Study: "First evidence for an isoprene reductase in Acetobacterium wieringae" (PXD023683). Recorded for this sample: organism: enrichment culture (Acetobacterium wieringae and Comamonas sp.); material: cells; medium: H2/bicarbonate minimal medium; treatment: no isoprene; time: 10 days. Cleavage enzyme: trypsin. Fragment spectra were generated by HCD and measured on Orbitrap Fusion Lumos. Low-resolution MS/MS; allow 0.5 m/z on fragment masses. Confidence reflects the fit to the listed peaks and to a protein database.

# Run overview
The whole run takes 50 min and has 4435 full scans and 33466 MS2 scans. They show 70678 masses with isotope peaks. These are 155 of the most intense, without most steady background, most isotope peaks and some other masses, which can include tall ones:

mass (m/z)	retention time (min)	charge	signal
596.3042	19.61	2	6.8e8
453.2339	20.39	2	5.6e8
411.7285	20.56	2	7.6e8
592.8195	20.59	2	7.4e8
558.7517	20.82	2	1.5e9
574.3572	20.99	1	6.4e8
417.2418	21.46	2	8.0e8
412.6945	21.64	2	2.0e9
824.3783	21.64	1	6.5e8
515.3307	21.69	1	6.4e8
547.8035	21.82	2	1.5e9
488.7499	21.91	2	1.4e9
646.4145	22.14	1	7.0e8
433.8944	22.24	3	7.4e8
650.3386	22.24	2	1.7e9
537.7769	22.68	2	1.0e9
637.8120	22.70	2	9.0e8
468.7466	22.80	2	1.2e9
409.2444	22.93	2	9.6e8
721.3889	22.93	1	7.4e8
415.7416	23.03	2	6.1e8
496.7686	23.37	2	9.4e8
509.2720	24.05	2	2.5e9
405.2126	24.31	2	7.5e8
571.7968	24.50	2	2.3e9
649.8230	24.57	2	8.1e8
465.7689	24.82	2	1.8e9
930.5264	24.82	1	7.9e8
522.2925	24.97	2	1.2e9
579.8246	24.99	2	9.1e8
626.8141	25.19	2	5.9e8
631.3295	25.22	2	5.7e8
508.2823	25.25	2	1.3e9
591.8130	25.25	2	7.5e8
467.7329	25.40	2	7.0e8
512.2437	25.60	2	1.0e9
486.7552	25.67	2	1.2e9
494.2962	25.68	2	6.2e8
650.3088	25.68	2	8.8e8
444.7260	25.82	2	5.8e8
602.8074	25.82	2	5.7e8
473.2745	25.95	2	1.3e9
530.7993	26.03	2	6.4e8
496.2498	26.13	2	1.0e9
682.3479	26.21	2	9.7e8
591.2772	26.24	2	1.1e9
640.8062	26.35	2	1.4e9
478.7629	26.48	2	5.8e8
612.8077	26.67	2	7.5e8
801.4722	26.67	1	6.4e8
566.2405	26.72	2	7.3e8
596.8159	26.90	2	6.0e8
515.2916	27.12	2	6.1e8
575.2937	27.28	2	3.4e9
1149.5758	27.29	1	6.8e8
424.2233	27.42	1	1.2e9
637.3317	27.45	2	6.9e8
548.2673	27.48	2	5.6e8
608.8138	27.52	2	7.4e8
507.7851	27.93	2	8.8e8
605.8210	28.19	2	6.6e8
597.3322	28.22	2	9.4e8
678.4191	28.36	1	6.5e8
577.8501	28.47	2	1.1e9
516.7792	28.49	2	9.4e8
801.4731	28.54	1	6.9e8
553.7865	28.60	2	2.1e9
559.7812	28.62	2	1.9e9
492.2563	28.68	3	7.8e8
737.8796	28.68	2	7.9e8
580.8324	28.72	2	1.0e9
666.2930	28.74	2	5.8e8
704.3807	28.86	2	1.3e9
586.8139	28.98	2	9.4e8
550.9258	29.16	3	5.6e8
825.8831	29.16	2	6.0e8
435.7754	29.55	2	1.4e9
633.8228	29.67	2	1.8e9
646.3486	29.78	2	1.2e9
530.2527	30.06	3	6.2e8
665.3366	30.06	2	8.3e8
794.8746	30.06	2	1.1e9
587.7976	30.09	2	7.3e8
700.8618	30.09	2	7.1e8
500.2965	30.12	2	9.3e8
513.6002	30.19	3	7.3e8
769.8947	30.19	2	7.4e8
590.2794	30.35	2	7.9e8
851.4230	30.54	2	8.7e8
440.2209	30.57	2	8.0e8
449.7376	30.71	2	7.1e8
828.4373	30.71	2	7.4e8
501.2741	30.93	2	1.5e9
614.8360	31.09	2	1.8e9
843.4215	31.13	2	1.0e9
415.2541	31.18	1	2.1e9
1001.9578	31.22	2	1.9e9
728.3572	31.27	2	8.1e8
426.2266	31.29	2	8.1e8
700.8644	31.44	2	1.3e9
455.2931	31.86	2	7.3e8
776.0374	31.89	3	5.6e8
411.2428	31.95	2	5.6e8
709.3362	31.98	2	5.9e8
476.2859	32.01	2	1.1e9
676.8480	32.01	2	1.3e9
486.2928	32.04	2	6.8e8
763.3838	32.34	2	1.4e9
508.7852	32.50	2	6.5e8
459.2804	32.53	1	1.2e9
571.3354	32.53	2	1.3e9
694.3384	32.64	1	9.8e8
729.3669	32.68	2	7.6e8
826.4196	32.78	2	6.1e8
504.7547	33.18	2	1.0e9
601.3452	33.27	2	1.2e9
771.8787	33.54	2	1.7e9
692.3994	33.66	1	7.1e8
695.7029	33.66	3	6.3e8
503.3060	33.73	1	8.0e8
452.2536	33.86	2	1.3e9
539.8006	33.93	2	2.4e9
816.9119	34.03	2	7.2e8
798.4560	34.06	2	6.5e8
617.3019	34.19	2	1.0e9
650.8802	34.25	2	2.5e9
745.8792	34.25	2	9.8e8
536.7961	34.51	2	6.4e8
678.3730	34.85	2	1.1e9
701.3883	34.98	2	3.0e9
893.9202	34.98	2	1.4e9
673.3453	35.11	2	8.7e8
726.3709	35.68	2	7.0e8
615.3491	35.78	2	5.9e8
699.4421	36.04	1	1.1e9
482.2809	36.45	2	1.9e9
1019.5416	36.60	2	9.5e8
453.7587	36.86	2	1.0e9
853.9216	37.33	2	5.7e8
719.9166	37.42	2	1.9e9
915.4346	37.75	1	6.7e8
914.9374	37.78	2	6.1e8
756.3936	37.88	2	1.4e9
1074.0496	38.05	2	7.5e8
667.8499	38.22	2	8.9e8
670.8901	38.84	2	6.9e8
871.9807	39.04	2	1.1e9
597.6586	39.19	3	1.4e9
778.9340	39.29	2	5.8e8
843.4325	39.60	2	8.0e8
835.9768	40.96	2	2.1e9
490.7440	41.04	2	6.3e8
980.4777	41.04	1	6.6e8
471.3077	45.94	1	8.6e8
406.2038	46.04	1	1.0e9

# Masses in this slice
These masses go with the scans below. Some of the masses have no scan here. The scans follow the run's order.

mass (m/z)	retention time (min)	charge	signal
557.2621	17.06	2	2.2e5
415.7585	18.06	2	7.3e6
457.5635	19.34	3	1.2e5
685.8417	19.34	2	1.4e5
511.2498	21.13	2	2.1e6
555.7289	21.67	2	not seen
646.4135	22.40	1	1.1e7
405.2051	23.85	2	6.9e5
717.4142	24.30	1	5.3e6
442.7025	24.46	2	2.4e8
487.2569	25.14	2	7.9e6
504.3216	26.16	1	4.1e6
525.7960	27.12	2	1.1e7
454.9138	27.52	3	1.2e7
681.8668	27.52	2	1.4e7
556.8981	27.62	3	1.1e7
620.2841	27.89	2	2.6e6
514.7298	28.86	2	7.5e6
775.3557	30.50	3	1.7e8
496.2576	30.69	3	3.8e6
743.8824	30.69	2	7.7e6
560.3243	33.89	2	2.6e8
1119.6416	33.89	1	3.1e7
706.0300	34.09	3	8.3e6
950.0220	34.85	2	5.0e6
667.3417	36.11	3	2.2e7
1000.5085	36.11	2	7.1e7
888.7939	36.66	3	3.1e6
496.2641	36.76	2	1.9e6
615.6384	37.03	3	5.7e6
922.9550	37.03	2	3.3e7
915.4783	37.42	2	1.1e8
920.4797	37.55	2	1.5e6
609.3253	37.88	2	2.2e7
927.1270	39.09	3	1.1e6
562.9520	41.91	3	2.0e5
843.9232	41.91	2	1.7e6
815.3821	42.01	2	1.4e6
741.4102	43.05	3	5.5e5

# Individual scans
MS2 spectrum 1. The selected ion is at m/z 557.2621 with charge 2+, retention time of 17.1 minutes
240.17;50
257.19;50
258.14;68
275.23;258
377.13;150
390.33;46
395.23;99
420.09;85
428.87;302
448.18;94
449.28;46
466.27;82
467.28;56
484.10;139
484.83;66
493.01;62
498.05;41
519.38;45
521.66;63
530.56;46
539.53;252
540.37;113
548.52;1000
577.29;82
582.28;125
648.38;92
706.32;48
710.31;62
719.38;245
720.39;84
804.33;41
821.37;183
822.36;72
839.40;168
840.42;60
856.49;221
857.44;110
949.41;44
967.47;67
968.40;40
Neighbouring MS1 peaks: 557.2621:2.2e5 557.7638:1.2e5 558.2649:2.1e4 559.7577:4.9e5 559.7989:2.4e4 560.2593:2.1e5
Likeliest peptide: EQHAEEDKK [near certain, 99%]
Peaks accounted for: 548.52 [p-H2O^2+] | 428.87 [y7^2+] | 275.23 [y2] | 719.38 [y6] | 856.49 [y7] | 821.37 [b7-H2O] | 839.40 [b7] | 377.13 [b3-H2O] | 857.44 [y7 isotope] | 395.23 [b3] | 448.18 [b4-H2O] | 648.38 [y5] | 720.39 [y6 isotope] | 466.27 [b4] | 577.29 [b5-H2O] | 258.14 [b2] | 493.01 [y8^2+] | 840.42 [b7 isotope] | 240.17 [b2-H2O] | 257.19 [y2-H2O] | 706.32 [b6-H2O] | 390.33 [y3] | 519.38 [y4] | 949.41 [b8-H2O]

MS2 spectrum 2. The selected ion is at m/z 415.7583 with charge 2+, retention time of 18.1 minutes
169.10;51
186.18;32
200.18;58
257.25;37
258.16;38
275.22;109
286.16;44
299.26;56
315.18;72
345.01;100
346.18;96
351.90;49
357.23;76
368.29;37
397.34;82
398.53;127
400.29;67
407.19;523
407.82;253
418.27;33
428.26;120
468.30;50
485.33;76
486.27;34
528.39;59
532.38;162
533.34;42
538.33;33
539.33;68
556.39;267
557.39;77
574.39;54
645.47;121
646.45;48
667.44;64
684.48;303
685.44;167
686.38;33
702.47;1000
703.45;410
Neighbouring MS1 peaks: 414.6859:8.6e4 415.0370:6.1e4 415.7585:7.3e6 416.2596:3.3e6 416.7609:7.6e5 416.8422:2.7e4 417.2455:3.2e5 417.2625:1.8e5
Likeliest peptide: KGIDAAKK [very likely, 90%]
Peaks accounted for: 702.47 [y7] | 407.19 [p-H2O^2+] | 703.45 [y7 isotope] | 684.48 [b7] | 556.39 [b6] | 532.38 [y5] | 645.47 [y6] | 275.22 [y2] | 397.34 [b4-NH3] | 557.39 [b6 isotope] | 485.33 [b5] | 539.33 [b6-NH3] | 400.29 [y4-NH3] | 667.44 [b7-NH3] | 528.39 [a6] | 299.26 [b3] | 169.10 [b2-NH3] | 468.30 [b5-NH3] | 351.90 [y7^2+] | 646.45 [y6 isotope] | 533.34 [y5 isotope] | 257.25 [y2-H2O] | 538.33 [b6-H2O] | 186.18 [b2]

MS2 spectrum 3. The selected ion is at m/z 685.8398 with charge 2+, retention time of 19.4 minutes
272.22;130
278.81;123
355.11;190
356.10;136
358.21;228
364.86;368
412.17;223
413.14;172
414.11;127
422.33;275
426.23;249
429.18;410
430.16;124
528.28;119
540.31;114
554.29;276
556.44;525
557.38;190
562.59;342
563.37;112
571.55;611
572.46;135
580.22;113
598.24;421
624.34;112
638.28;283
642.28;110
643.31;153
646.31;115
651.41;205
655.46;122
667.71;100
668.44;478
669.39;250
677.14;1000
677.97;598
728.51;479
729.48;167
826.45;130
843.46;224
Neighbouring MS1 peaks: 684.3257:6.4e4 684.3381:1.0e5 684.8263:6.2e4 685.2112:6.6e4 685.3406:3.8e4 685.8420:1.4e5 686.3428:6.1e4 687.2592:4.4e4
Likeliest peptide: NDQAVN(+0.98)GDKRPR [very likely, 95%]
Peaks accounted for: 677.14 [p-H2O^2+] | 571.55 [y10^2+] | 556.44 [y4] | 728.51 [y6] | 429.18 [b4] | 364.86 [y6^2+] | 422.33 [y7^2+] | 358.21 [b3] | 843.46 [y7] | 412.17 [b4-NH3] | 557.38 [y4 isotope] | 729.48 [y6 isotope] | 643.31 [b6] | 272.22 [y2] | 826.45 [y7-NH3] | 430.16 [b4 isotope] | 528.28 [b5]

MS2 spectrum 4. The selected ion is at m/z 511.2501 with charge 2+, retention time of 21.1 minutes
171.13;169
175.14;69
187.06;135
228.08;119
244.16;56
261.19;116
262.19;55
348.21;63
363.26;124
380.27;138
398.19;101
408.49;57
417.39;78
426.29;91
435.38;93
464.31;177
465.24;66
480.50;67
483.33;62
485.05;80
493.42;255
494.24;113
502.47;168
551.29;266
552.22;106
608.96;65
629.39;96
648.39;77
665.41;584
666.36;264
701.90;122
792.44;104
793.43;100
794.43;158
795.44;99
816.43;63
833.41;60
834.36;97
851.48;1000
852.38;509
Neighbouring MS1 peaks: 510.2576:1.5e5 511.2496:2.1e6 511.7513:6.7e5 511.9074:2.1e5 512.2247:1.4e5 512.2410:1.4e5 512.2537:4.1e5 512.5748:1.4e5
Likeliest peptide: GLGENSTTSR [near certain, 99%]
Peaks accounted for: 851.48 [y8] | 665.41 [y6] | 852.38 [y8 isotope] | 551.29 [y5] | 666.36 [y6 isotope] | 464.31 [y4] | 171.13 [b2] | 502.47 [p-H2O^2+] | 794.43 [y7] | 363.26 [y3] | 228.08 [b3] | 552.22 [y5 isotope] | 795.44 [y7 isotope] | 426.29 [y8^2+] | 417.39 [y8-H2O^2+] | 648.39 [y6-NH3] | 175.14 [y1] | 465.24 [y4 isotope] | 833.41 [y8-H2O] | 244.16 [y2-H2O] | 262.19 [y2]

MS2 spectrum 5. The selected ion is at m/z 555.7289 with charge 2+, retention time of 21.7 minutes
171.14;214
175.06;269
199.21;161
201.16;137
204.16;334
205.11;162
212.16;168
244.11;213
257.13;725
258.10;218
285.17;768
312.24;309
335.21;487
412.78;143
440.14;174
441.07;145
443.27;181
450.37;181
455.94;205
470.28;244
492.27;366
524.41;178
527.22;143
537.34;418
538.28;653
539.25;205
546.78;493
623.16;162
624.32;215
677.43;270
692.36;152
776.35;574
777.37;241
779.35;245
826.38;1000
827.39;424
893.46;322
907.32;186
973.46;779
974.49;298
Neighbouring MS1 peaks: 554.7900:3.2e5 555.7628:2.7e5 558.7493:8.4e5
Likeliest peptide: HFSDSSDMGK [near certain, 99%]
Peaks accounted for: 826.38 [y8] | 973.46 [y9] | 285.17 [b2] | 257.13 [a2] | 776.35 [b7] | 546.78 [p-H2O^2+] | 335.21 [y3] | 827.39 [y8 isotope] | 537.34 [y5] | 204.16 [y2] | 974.49 [y9 isotope] | 777.37 [b7 isotope] | 624.32 [y6] | 907.32 [b8] | 450.37 [y4]

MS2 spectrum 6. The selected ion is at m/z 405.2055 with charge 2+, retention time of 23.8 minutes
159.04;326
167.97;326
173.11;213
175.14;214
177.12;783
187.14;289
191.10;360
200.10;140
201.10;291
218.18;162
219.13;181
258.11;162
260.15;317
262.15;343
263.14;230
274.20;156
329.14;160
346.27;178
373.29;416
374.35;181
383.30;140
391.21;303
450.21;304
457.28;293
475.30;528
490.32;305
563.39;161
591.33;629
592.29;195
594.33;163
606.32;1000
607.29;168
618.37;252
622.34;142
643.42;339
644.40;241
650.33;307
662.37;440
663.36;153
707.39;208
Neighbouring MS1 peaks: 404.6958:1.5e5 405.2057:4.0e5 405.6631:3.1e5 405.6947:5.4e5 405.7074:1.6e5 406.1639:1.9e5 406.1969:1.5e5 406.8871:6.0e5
Likeliest peptide: FATVEDK [very likely, 95%]
Peaks accounted for: 591.33 [y5] | 662.37 [y6] | 191.10 [a2] | 262.15 [y2] | 490.32 [y4] | 391.21 [y3] | 201.10 [b2-H2O] | 592.29 [y5 isotope] | 219.13 [b2]

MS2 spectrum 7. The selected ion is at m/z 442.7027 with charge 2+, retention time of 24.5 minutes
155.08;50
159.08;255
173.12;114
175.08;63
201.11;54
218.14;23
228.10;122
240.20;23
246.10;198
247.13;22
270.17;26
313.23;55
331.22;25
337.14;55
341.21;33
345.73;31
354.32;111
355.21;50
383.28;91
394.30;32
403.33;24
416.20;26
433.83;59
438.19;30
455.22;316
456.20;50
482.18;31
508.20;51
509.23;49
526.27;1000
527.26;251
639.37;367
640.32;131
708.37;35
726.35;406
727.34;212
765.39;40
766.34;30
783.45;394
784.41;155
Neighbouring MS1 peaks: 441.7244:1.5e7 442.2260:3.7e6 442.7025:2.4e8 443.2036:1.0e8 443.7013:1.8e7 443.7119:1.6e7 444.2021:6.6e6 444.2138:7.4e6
Likeliest peptide: no peptide assigned

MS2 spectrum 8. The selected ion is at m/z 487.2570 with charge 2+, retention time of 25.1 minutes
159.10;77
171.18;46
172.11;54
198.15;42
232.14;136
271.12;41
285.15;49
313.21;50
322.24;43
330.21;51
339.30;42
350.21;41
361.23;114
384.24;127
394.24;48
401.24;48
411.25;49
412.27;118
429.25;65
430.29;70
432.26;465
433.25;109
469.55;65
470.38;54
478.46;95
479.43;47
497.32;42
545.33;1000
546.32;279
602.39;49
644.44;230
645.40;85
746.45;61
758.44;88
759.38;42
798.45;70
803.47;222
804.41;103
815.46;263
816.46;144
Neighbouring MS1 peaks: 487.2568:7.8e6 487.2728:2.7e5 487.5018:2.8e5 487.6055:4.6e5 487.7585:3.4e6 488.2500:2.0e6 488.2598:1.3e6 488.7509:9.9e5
Likeliest peptide: GTGNVLAEGR [near certain, 99%]
Peaks accounted for: 545.33 [y5] | 432.26 [y4] | 546.32 [y5 isotope] | 815.46 [y8] | 644.44 [y6] | 816.46 [y8 isotope] | 232.14 [y2] | 412.27 [b5-NH3] | 361.23 [y3] | 433.25 [y4 isotope] | 478.46 [p-H2O^2+] | 758.44 [y7] | 645.40 [y6 isotope] | 159.10 [b2] | 798.45 [y8-NH3] | 429.25 [b5] | 330.21 [b4] | 313.21 [b4-NH3] | 411.25 [b5-H2O] | 401.24 [a5] | 198.15 [b3-H2O] | 759.38 [y7 isotope]

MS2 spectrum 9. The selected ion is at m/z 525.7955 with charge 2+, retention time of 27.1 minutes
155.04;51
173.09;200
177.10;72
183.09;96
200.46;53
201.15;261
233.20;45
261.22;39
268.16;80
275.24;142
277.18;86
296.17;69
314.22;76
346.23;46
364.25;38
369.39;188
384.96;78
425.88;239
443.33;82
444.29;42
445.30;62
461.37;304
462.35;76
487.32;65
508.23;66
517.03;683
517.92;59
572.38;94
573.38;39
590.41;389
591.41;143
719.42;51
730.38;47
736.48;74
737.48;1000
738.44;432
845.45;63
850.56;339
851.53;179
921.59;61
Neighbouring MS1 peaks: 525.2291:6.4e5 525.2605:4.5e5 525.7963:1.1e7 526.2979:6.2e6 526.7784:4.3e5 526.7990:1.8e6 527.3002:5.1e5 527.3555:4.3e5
Likeliest peptide: EAIFESVKK [near certain, 99%]
Peaks accounted for: 737.48 [y6] | 517.03 [p-H2O^2+] | 738.44 [y6 isotope] | 590.41 [y5] | 850.56 [y7] | 461.37 [y4] | 201.15 [b2] | 425.88 [y7^2+] | 173.09 [a2] | 369.39 [y6^2+] | 851.53 [y7 isotope] | 591.41 [y5 isotope] | 275.24 [y2] | 183.09 [b2-H2O] | 572.38 [y5-H2O or b5-H2O] | 443.33 [b4-H2O or y4-H2O] | 462.35 [y4 isotope] | 314.22 [b3] | 296.17 [b3-H2O] | 921.59 [y8] | 719.42 [y6-H2O]

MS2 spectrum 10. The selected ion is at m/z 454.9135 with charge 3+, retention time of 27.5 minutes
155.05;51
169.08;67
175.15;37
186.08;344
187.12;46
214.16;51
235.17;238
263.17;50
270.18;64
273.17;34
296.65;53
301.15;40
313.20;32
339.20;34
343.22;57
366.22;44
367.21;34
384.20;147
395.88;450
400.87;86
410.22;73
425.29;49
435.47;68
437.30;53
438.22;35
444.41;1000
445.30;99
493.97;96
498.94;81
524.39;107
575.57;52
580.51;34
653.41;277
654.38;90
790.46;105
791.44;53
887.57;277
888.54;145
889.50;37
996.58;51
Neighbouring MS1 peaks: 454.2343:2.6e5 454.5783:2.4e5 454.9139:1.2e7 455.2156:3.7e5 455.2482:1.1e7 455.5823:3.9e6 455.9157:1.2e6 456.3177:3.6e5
Likeliest peptide: NVYVPHEVHIR [near certain, 99%]
Peaks accounted for: 444.41 [y7^2+] | 395.88 [y6^2+] | 186.08 [a2] | 887.57 [y7] | 653.41 [y5] | 384.20 [y9^3+] | 888.54 [y7 isotope] | 524.39 [y4] | 790.46 [y6] | 493.97 [y8^2+] | 654.38 [y5 isotope] | 435.47 [y7-H2O^2+] | 270.18 [y2-H2O] | 296.65 [y7^3+] | 791.44 [y6 isotope] | 575.57 [y9^2+] | 214.16 [b2] | 425.29 [y3] | 175.15 [y1]

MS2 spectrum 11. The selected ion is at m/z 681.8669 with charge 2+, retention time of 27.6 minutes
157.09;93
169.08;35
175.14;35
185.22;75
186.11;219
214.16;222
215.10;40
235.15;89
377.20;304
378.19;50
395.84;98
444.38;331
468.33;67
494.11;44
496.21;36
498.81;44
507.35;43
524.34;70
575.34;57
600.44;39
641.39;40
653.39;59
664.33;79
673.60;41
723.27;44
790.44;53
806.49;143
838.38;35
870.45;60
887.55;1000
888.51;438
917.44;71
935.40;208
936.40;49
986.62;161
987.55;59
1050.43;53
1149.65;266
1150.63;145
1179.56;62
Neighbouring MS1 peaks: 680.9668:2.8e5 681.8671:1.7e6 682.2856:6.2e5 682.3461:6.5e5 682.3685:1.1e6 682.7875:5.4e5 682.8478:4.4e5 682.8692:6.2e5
Same neutral mass as scan 10, in a different charge state and at about the same time. Recurring here: that scan's y1, y4, y5, y6, y6^2+, y7, y7^2+ and y9^2+.
Likeliest peptide: NVYVPHEVHIR [near certain, 99%]
Peaks accounted for: 887.55 [y7] | 888.51 [y7 isotope] | 444.38 [y7^2+] | 377.20 [b3] | 1149.65 [y9] | 214.16 [b2] | 186.11 [a2] | 986.62 [y8] | 1150.63 [y9 isotope] | 395.84 [y6^2+] | 157.09 [y1-H2O] | 524.34 [y4] | 870.45 [y7-NH3] | 653.39 [y5] | 987.55 [y8 isotope] | 575.34 [y9^2+] | 790.44 [y6] | 378.19 [b3 isotope] | 507.35 [y4-NH3] | 175.14 [y1]

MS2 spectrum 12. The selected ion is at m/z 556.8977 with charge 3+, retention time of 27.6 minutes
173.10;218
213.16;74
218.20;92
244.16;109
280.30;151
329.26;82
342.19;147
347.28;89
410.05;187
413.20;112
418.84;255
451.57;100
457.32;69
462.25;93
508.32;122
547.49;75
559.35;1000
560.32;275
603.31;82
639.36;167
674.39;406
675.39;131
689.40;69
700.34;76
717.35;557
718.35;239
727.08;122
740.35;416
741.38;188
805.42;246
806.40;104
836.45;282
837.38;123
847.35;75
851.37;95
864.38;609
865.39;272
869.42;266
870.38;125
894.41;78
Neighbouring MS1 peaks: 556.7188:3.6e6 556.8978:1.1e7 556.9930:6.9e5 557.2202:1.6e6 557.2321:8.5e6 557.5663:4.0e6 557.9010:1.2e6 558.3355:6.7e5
Likeliest peptide: DTDRDNFMDPDEAK [near certain, 99%]
Peaks accounted for: 559.35 [y5] | 864.38 [b7] | 717.35 [b6] | 674.39 [y6] | 560.32 [y5 isotope] | 865.39 [b7 isotope] | 805.42 [y7] | 718.35 [b6 isotope] | 280.30 [y5^2+] | 675.39 [y6 isotope] | 727.08 [y12^2+] | 806.40 [y7 isotope] | 462.25 [y4] | 218.20 [y2] | 347.28 [y3] | 329.26 [y3-H2O] | 603.31 [b5] | 700.34 [b6-NH3] | 847.35 [b7-NH3] | 689.40 [a6]

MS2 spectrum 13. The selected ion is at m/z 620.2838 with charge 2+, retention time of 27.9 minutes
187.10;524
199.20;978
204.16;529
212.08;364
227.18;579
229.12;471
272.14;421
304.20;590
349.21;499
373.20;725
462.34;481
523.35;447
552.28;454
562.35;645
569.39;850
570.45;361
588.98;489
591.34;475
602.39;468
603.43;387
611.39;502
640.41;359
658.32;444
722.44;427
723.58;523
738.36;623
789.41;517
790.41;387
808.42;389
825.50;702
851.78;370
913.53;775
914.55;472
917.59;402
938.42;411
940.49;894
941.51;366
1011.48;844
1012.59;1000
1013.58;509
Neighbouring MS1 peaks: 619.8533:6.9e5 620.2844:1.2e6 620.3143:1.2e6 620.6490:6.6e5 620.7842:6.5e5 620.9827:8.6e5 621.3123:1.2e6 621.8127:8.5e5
Likeliest peptide: NNADSFEISSR [near certain, 99%]
Peaks accounted for: 940.49 [y8] | 1011.48 [y9] | 825.50 [y7] | 738.36 [y6] | 611.39 [p-H2O^2+] | 349.21 [y3] | 462.34 [y4] | 591.34 [y5] | 229.12 [b2] | 272.14 [a3] | 941.51 [y8 isotope] | 212.08 [b2-NH3]

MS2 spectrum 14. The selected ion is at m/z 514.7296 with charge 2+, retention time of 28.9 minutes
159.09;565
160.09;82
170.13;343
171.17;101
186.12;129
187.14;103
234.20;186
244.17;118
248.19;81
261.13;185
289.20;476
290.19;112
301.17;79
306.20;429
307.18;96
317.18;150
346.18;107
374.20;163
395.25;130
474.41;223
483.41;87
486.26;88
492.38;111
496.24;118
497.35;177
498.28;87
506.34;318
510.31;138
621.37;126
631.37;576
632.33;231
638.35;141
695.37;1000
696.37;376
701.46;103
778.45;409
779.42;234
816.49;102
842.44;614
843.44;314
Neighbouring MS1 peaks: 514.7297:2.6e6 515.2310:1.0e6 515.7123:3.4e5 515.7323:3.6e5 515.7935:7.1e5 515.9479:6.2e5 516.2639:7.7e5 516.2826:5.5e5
Likeliest peptide: WFGQDM(+15.99)TK [near certain, 98%]
Peaks accounted for: 695.37 [y6] | 842.44 [y7] | 306.20 [a2] | 696.37 [y6 isotope] | 843.44 [y7 isotope] | 638.35 [y5] | 510.31 [y4] | 395.25 [y3] | 248.19 [y2]

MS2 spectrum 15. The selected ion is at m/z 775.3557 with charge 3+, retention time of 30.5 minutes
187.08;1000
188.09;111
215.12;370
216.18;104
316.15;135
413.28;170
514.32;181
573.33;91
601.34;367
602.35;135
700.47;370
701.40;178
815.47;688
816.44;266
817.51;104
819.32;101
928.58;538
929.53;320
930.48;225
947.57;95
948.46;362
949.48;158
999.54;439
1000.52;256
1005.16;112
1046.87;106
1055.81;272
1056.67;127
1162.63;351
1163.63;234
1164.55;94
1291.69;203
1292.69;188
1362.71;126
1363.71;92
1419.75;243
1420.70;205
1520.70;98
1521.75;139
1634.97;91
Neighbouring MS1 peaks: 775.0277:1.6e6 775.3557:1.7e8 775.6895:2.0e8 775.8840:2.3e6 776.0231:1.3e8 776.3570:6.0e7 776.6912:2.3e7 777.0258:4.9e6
Likeliest peptide: no peptide assigned

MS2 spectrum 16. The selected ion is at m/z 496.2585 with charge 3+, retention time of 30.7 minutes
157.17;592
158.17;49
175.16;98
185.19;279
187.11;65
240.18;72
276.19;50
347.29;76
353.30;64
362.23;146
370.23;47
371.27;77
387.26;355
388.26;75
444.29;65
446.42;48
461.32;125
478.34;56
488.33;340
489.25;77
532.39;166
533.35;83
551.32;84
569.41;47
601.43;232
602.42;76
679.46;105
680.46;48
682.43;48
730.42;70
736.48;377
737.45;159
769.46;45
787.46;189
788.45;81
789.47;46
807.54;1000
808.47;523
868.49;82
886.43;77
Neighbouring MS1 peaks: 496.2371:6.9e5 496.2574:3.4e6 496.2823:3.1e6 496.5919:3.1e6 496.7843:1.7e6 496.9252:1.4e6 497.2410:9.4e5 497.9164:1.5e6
Likeliest peptide: EKLPTMGELTPDR [near certain, 99%]
Peaks accounted for: 157.17 [y1-H2O] | 387.26 [y3] | 488.33 [y4] | 601.43 [y5] | 787.46 [y7] | 679.46 [y12^2+] | 175.16 [y1] | 868.49 [b8-H2O] | 788.45 [y7 isotope] | 371.27 [b3] | 489.25 [y4 isotope] | 886.43 [b8] | 602.42 [y5 isotope] | 388.26 [y3 isotope] | 240.18 [b2-H2O] | 730.42 [y6] | 353.30 [b3-H2O] | 682.43 [b6-H2O] | 569.41 [b5] | 769.46 [y7-H2O]

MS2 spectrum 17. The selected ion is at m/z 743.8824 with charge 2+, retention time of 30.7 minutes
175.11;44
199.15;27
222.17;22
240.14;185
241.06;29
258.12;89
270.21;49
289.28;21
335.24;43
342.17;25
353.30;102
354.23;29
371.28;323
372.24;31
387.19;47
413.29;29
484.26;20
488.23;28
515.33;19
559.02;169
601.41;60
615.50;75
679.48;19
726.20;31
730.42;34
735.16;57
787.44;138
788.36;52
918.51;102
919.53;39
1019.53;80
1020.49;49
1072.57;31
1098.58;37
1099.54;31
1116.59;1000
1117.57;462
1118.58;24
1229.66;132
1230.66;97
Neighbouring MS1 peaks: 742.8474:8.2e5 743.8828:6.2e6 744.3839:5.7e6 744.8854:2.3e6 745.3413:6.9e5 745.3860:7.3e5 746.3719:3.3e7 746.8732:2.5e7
Same neutral mass as scan 16, in a different charge state and at about the same time. Shared peaks include scan 16's b3, y1, y3, y4, y5, y6 and y7.
Likeliest peptide: EKLPTMGELTPDR [near certain, 99%]
Peaks accounted for: 1116.59 [y10] | 1117.57 [y10 isotope] | 371.28 [b3] | 240.14 [b2-H2O] | 559.02 [y10^2+] | 787.44 [y7] | 1229.66 [y11] | 353.30 [b3-H2O] | 918.51 [y8] | 1230.66 [y11 isotope] | 258.12 [b2] | 1019.53 [y9] | 615.50 [y11^2+] | 601.41 [y5] | 735.16 [p-H2O^2+] | 788.36 [y7 isotope] | 1020.49 [y9 isotope] | 387.19 [y3] | 175.11 [y1] | 919.53 [y8 isotope] | 1098.58 [y10-H2O] | 730.42 [y6] | 372.24 [b3 isotope] | 1072.57 [a10] | 488.23 [y4]

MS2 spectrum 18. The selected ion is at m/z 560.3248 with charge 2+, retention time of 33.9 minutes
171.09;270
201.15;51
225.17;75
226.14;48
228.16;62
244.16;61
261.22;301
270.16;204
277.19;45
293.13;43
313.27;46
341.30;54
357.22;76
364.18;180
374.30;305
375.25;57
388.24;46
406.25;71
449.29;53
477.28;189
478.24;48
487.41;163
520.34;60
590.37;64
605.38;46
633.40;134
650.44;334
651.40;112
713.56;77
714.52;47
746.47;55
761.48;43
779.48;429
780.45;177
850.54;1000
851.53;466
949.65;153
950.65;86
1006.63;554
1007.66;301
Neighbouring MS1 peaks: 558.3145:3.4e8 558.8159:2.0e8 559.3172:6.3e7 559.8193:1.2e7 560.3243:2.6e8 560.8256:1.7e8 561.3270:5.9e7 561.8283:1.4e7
Likeliest peptide: LGVAEYIINK [near certain, 99%]
Peaks accounted for: 850.54 [y7] | 1006.63 [y9] | 851.53 [y7 isotope] | 779.48 [y6] | 650.44 [y5] | 374.30 [y3] | 261.22 [y2] | 1007.66 [y9 isotope] | 171.09 [b2] | 270.16 [b3] | 780.45 [y6 isotope] | 487.41 [y4] | 949.65 [y8] | 633.40 [b6] | 651.40 [y5 isotope] | 950.65 [y8 isotope] | 357.22 [y3-NH3] | 244.16 [y2-NH3] | 375.25 [y3 isotope] | 746.47 [b7] | 341.30 [b4] | 313.27 [a4] | 605.38 [a6] | 761.48 [y6-H2O]

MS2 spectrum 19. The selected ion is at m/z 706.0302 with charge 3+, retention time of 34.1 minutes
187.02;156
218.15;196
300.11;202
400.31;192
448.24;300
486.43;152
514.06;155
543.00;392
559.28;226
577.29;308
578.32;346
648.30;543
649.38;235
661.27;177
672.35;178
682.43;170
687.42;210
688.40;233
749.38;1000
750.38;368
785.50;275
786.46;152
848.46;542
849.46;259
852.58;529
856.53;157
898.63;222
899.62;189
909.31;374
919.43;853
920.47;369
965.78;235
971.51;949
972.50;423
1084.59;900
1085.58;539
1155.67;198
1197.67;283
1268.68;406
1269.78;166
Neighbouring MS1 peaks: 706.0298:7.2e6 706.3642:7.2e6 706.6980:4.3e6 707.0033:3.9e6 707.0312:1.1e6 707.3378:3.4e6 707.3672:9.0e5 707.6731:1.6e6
Likeliest peptide: GEILTGREDILAVTAEDDAK [near certain, 99%]
Peaks accounted for: 749.38 [y7] | 971.51 [b9] | 1084.59 [b10] | 919.43 [y9] | 648.30 [y6] | 848.46 [y8] | 1085.58 [b10 isotope] | 852.58 [y16^2+] | 972.50 [b9 isotope] | 1268.68 [b12] | 543.00 [b10^2+] | 909.31 [y17^2+] | 920.47 [y9 isotope] | 750.38 [y7 isotope] | 577.29 [y5] | 448.24 [y4] | 1197.67 [b11] | 849.46 [y8 isotope] | 965.78 [y18^2+] | 649.38 [y6 isotope] | 559.28 [y5-H2O] | 300.11 [b3] | 218.15 [y2] | 1269.78 [b12 isotope] | 856.53 [b8] | 187.02 [b2] | 486.43 [b9^2+]

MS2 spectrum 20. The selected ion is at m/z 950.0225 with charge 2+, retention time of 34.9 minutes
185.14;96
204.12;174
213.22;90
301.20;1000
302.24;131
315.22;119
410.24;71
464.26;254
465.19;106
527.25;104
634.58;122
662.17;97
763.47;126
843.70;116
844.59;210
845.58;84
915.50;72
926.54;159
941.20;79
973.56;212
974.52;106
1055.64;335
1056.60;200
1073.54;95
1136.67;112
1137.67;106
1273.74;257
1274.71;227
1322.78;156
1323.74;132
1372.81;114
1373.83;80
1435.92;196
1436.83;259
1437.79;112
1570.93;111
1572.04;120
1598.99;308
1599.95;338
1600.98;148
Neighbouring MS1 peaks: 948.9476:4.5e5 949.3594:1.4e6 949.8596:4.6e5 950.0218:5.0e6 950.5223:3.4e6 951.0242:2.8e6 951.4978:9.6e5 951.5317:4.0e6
Likeliest peptide: LVSAGVVHYEPLGLYPGK [near certain, 99%]
Peaks accounted for: 301.20 [y3] | 1599.95 [y15] | 1055.64 [b10] | 1598.99 [b15] | 1273.74 [y11] | 464.26 [y4] | 1274.71 [y11 isotope] | 973.56 [y9] | 844.59 [y8] | 1056.60 [b10 isotope] | 1435.92 [b14] | 204.12 [y2] | 926.54 [b9] | 1322.78 [b13] | 1600.98 [y15 isotope] | 1323.74 [b13 isotope] | 763.47 [b8] | 634.58 [y6] | 1372.81 [y12] | 1136.67 [y10] | 1570.93 [a15] | 974.52 [y9 isotope] | 465.19 [y4 isotope] | 527.25 [b6] | 662.17 [b13^2+] | 185.14 [a2] | 213.22 [b2] | 845.58 [y8 isotope] | 1373.83 [y12 isotope] | 941.20 [p-H2O^2+] | 410.24 [b5-H2O]

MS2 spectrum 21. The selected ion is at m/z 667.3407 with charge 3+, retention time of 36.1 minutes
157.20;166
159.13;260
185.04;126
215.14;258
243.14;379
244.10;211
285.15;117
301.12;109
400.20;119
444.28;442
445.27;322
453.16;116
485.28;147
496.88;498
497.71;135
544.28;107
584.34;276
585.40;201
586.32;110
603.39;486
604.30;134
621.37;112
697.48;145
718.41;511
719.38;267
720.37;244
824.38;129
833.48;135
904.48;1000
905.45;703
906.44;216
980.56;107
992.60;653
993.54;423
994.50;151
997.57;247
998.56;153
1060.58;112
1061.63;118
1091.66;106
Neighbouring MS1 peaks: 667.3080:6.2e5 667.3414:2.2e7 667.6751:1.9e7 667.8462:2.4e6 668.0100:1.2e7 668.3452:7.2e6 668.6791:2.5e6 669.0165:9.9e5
Likeliest peptide: ALDQGVIDQGVWDSAGLQK [near certain, 99%]
Peaks accounted for: 904.48 [y8] | 905.45 [y8 isotope] | 718.41 [y7] | 603.39 [y6] | 243.14 [b5^2+] | 445.27 [y4] | 584.34 [b6] | 719.38 [y7 isotope] | 159.13 [W immonium] | 997.57 [b10] | 157.20 [a2] | 998.56 [b10 isotope] | 485.28 [b5] | 697.48 [b7] | 604.30 [y6 isotope] | 185.04 [b2] | 1060.58 [y10]

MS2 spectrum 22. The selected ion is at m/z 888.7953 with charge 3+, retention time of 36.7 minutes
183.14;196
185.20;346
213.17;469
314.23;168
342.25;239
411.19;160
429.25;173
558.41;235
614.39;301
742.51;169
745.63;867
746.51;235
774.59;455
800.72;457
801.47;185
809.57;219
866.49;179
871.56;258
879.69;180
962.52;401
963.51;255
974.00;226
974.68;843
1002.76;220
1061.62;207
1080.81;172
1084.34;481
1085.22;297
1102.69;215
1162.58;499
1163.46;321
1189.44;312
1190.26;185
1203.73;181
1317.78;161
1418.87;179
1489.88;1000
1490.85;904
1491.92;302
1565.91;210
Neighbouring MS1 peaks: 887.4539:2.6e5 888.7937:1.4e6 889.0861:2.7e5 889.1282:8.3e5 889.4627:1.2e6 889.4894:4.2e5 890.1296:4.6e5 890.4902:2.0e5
Likeliest peptide: VLEYNVSELQPMVTVGYKPDQVR [near certain, 99%]
Peaks accounted for: 1489.88 [y13] | 1490.85 [y13 isotope] | 745.63 [y13^2+] | 1162.58 [y10] | 213.17 [b2] | 962.52 [y8] | 185.20 [a2] | 1163.46 [y10 isotope] | 614.39 [y5] | 871.56 [b16-H2O^2+] | 963.51 [y8 isotope] | 342.25 [b3] | 974.00 [y17^2+] | 809.57 [y14^2+] | 1061.62 [y9] | 1080.81 [y19^2+] | 742.51 [y6] | 314.23 [a3]

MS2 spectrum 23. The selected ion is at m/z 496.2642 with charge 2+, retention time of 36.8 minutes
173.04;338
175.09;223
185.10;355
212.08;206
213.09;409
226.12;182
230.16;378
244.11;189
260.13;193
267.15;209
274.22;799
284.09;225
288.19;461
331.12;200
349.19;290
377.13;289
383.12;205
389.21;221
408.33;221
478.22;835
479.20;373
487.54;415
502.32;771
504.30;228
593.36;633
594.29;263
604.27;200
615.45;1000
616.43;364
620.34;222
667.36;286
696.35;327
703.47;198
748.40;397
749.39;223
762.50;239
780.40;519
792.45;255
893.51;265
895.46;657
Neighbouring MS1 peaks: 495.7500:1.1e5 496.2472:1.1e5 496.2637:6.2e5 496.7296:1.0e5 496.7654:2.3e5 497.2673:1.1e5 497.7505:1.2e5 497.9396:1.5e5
Likeliest peptide: DGGFLLDVR [near certain, 99%]
Peaks accounted for: 615.45 [y5] | 274.22 [y2] | 502.32 [y4] | 487.54 [p-H2O^2+] | 230.16 [b3] | 616.43 [y5 isotope] | 173.04 [b2] | 349.19 [a4] | 377.13 [b4] | 762.50 [y6] | 175.09 [y1] | 389.21 [y3] | 212.08 [b3-H2O]

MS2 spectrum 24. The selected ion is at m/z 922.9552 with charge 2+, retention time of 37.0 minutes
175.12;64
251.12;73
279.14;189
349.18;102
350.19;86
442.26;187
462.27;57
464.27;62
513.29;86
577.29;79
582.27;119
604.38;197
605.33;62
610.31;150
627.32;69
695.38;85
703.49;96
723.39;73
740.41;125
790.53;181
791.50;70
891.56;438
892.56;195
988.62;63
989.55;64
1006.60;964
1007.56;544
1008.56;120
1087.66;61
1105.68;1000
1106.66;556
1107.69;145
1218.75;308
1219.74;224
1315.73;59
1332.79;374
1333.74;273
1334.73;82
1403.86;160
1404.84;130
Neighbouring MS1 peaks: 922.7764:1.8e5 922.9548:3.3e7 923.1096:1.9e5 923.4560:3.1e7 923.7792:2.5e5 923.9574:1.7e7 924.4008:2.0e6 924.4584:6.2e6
Likeliest peptide: YDYANLVDTSVSQTLR [near certain, 99%]
Peaks accounted for: 1105.68 [y10] | 1006.60 [y9] | 1106.66 [y10 isotope] | 1007.56 [y9 isotope] | 891.56 [y8] | 1332.79 [y12] | 1218.75 [y11] | 1333.74 [y12 isotope] | 1219.74 [y11 isotope] | 604.38 [y5] | 892.56 [y8 isotope] | 279.14 [b2] | 442.26 [b3] | 790.53 [y7] | 1403.86 [y13] | 610.31 [b5-NH3] | 1404.84 [y13 isotope] | 740.41 [b6] | 703.49 [y6] | 513.29 [b4] | 251.12 [a2] | 723.39 [b6-NH3] | 791.50 [y7 isotope] | 627.32 [b5] | 175.12 [y1] | 989.55 [y9-NH3] | 988.62 [y9-H2O] | 605.33 [y5 isotope] | 1087.66 [y10-H2O] | 1315.73 [y12-NH3]

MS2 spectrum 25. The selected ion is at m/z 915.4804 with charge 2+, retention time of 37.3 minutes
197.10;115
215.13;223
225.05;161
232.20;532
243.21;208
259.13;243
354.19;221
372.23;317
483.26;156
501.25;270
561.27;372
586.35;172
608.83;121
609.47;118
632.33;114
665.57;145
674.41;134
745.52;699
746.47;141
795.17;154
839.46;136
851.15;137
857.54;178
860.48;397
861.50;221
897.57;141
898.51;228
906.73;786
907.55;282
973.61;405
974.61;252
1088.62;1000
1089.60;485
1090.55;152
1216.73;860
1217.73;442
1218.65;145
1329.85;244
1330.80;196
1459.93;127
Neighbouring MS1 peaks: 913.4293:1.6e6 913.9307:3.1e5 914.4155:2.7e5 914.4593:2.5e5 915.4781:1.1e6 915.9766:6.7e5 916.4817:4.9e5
Likeliest peptide: ELEELKDLDAITLDGR [near certain, 99%]
Peaks accounted for: 1088.62 [y10] | 1216.73 [y11] | 906.73 [p-H2O^2+] | 745.52 [y7] | 232.20 [y2] | 1089.60 [y10 isotope] | 1217.73 [y11 isotope] | 973.61 [y9] | 860.48 [y8] | 561.27 [y5] | 372.23 [b3] | 501.25 [b4] | 974.61 [y9 isotope] | 1329.85 [y12] | 215.13 [a2 or y2-NH3] | 354.19 [b3-H2O] | 861.50 [y8 isotope] | 243.21 [b2] | 1330.80 [y12 isotope] | 857.54 [b7] | 586.35 [a5] | 225.05 [b2-H2O] | 483.26 [b4-H2O] | 665.57 [y12^2+] | 746.47 [y7 isotope] | 851.15 [y15^2+] | 839.46 [b7-H2O] | 674.41 [y6] | 608.83 [y11^2+]

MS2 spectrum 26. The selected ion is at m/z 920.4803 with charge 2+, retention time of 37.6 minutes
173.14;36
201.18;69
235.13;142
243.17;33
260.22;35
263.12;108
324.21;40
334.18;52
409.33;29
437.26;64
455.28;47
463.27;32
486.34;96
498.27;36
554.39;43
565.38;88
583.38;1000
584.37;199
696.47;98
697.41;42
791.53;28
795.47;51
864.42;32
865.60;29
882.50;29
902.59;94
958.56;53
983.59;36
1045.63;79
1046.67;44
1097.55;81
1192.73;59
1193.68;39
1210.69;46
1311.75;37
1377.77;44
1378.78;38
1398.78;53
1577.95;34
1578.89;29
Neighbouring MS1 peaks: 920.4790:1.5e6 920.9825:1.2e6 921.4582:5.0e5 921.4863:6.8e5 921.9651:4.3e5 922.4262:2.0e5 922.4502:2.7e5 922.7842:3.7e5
Likeliest peptide: YVAEGQFSYVIPPEIK [near certain, 99%]
Peaks accounted for: 583.38 [y5] | 584.37 [y5 isotope] | 235.13 [a2] | 263.12 [b2] | 696.47 [y6] | 486.34 [y4] | 565.38 [y5-H2O] | 1192.73 [y10] | 958.56 [y8] | 334.18 [b3] | 1377.77 [y12] | 697.41 [y6 isotope] | 1193.68 [y10 isotope] | 1378.78 [y12 isotope] | 260.22 [y2] | 1577.95 [y14] | 243.17 [y2-NH3] | 864.42 [b8-H2O] | 463.27 [b4] | 1578.89 [y14 isotope] | 882.50 [b8]

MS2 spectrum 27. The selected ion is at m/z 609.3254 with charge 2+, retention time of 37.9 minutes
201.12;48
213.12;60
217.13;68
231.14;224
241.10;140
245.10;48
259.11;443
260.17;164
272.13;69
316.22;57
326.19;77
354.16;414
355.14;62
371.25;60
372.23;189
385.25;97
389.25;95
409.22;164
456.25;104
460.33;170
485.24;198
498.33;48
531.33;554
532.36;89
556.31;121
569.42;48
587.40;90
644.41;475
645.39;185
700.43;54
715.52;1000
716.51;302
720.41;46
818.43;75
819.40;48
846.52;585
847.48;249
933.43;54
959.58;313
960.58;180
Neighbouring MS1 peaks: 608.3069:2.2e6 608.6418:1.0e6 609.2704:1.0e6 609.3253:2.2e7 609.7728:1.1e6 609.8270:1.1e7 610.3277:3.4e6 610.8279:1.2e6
Likeliest peptide: EELMAIAAELK [near certain, 99%]
Peaks accounted for: 715.52 [y7] | 846.52 [y8] | 531.33 [y5] | 644.41 [y6] | 259.11 [b2] | 354.16 [b3-H2O] | 959.58 [y9] | 716.51 [y7 isotope] | 847.48 [y8 isotope] | 231.14 [a2] | 485.24 [b4-H2O] | 372.23 [b3] | 645.39 [y6 isotope] | 960.58 [y9 isotope] | 460.33 [y4] | 260.17 [y2] | 241.10 [b2-H2O] | 556.31 [b5-H2O] | 389.25 [y3] | 532.36 [y5 isotope] | 371.25 [y3-H2O]

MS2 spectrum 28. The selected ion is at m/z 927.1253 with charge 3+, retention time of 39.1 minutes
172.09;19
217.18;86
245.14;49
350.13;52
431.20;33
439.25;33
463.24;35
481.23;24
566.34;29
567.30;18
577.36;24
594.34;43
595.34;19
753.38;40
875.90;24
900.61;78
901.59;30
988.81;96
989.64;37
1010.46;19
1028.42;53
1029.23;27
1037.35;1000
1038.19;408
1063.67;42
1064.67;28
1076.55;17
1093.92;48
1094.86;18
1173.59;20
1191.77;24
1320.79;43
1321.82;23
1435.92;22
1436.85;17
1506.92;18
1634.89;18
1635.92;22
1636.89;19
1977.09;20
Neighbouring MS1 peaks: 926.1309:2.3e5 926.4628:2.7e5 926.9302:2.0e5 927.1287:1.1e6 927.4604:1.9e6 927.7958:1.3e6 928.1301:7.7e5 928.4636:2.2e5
Likeliest peptide: MIADYIPPEDQADEKYPLILMTGR [near certain, 99%]
Peaks accounted for: 1037.35 [y18^2+] | 988.81 [y17^2+] | 217.18 [a2] | 900.61 [y8] | 245.14 [b2] | 1093.92 [y19^2+] | 1320.79 [y11] | 594.34 [b5] | 1063.67 [y9] | 431.20 [b4] | 566.34 [a5] | 1064.67 [y9 isotope] | 875.90 [y15^2+] | 1191.77 [y10] | 577.36 [y5] | 1321.82 [y11 isotope] | 1635.92 [y14 isotope] | 1435.92 [y12] | 1977.09 [b17] | 595.34 [b5 isotope] | 1634.89 [y14] | 1506.92 [y13] | 1436.85 [y12 isotope]

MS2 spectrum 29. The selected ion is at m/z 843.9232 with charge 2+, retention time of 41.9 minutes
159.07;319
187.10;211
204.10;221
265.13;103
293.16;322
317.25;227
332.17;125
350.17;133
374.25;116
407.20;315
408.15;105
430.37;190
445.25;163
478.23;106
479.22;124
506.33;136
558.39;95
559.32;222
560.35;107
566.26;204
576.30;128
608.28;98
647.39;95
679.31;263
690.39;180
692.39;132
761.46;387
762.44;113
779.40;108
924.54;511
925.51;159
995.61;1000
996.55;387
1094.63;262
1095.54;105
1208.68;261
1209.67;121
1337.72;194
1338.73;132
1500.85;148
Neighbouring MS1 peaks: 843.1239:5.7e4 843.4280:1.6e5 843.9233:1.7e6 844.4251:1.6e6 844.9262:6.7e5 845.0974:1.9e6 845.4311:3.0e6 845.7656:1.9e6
Likeliest peptide: SVYENVAYAMEIIGK [near certain, 99%]
Peaks accounted for: 995.61 [y9] | 924.54 [y8] | 996.55 [y9 isotope] | 761.46 [y7] | 159.07 [a2] | 1094.63 [y10] | 1208.68 [y11] | 317.25 [y3] | 559.32 [y5] | 204.10 [y2] | 187.10 [b2] | 1337.72 [y12] | 430.37 [y4] | 690.39 [y6] | 925.51 [y8 isotope] | 1500.85 [y13] | 350.17 [b3] | 692.39 [b6] | 1338.73 [y12 isotope] | 576.30 [b5-NH3] | 332.17 [b3-H2O] | 479.22 [b4] | 1209.67 [y11 isotope] | 762.44 [y7 isotope] | 560.35 [y5 isotope] | 1095.54 [y10 isotope]

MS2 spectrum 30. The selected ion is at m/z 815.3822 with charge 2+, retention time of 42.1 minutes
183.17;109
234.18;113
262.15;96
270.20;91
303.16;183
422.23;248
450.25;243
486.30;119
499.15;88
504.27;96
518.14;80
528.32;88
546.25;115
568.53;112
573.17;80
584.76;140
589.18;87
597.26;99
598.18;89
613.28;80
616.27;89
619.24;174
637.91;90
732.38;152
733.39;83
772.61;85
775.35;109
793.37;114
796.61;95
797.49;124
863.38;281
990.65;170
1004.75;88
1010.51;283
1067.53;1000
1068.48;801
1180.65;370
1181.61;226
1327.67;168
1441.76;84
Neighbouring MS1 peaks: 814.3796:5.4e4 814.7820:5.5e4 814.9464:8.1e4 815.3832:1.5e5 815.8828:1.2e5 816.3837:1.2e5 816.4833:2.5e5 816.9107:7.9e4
Likeliest peptide: TSNFIGFMLDEAER [near certain, 99%]
Peaks accounted for: 1067.53 [y9] | 1068.48 [y9 isotope] | 1180.65 [y10] | 1010.51 [y8] | 863.38 [y7] | 422.23 [a4] | 450.25 [b4] | 1181.61 [y10 isotope] | 303.16 [b3] | 619.24 [y5] | 1327.67 [y11] | 732.38 [y6] | 486.30 [y4-H2O] | 546.25 [b5-NH3] | 504.27 [y4] | 1441.76 [y12] | 733.39 [y6 isotope]

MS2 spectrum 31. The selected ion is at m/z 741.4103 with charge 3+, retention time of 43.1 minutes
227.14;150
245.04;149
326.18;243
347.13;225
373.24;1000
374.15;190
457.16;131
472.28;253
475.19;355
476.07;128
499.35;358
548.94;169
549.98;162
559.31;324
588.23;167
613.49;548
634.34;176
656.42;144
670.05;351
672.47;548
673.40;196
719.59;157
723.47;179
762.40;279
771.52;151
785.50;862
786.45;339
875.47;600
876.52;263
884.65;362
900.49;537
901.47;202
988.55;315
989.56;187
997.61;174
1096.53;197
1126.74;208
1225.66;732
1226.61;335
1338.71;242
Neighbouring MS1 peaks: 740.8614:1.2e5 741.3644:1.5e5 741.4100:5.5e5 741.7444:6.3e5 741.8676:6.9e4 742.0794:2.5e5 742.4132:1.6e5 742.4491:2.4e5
Likeliest peptide: DEN(+0.98)GKLLEPVELVIISVPEK [very likely, 95%]
Peaks accounted for: 373.24 [y3] | 785.50 [y7] | 1225.66 [b11] | 613.49 [b11^2+ or y11^2+] | 672.47 [y6] | 900.49 [b8] | 884.65 [y8] | 499.35 [b9^2+ or y9^2+] | 670.05 [b12^2+] | 786.45 [y7 isotope] | 1226.61 [b11 isotope] | 559.31 [y5] | 472.28 [y4] | 1338.71 [b12] | 1126.74 [y10] | 901.47 [b8 isotope] | 1096.53 [b10] | 673.40 [y6 isotope] | 374.15 [y3 isotope] | 997.61 [y9] | 548.94 [b10^2+] | 719.59 [b13^2+] | 771.52 [b7] | 227.14 [b2-H2O] | 245.04 [b2]

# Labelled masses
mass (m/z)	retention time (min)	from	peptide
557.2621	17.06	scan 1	EQHAEEDKK
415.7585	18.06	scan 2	KGIDAAKK
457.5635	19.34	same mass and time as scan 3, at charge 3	NDQAVN(+0.98)GDKRPR
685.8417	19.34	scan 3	NDQAVN(+0.98)GDKRPR
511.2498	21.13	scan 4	GLGENSTTSR
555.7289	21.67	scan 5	HFSDSSDMGK
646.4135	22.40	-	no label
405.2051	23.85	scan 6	FATVEDK
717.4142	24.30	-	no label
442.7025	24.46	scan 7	no label
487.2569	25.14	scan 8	GTGNVLAEGR
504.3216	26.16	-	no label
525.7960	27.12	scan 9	EAIFESVKK
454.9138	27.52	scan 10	NVYVPHEVHIR
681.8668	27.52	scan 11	NVYVPHEVHIR
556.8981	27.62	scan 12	DTDRDNFMDPDEAK
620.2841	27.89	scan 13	NNADSFEISSR
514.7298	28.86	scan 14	WFGQDM(+15.99)TK
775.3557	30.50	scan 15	no label
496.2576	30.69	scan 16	EKLPTMGELTPDR
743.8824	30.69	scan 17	EKLPTMGELTPDR
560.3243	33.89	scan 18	LGVAEYIINK
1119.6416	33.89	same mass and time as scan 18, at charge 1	LGVAEYIINK
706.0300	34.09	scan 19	GEILTGREDILAVTAEDDAK
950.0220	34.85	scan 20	LVSAGVVHYEPLGLYPGK
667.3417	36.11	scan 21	ALDQGVIDQGVWDSAGLQK
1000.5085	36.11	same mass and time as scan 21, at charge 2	ALDQGVIDQGVWDSAGLQK
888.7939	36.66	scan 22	VLEYNVSELQPMVTVGYKPDQVR
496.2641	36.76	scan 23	DGGFLLDVR
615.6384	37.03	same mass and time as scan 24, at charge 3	YDYANLVDTSVSQTLR
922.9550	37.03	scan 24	YDYANLVDTSVSQTLR
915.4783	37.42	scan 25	ELEELKDLDAITLDGR
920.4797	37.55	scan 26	YVAEGQFSYVIPPEIK
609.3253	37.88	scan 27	EELMAIAAELK
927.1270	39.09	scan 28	MIADYIPPEDQADEKYPLILMTGR
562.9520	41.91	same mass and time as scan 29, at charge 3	SVYENVAYAMEIIGK
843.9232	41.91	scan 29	SVYENVAYAMEIIGK
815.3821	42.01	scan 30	TSNFIGFMLDEAER
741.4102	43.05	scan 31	DEN(+0.98)GKLLEPVELVIISVPEK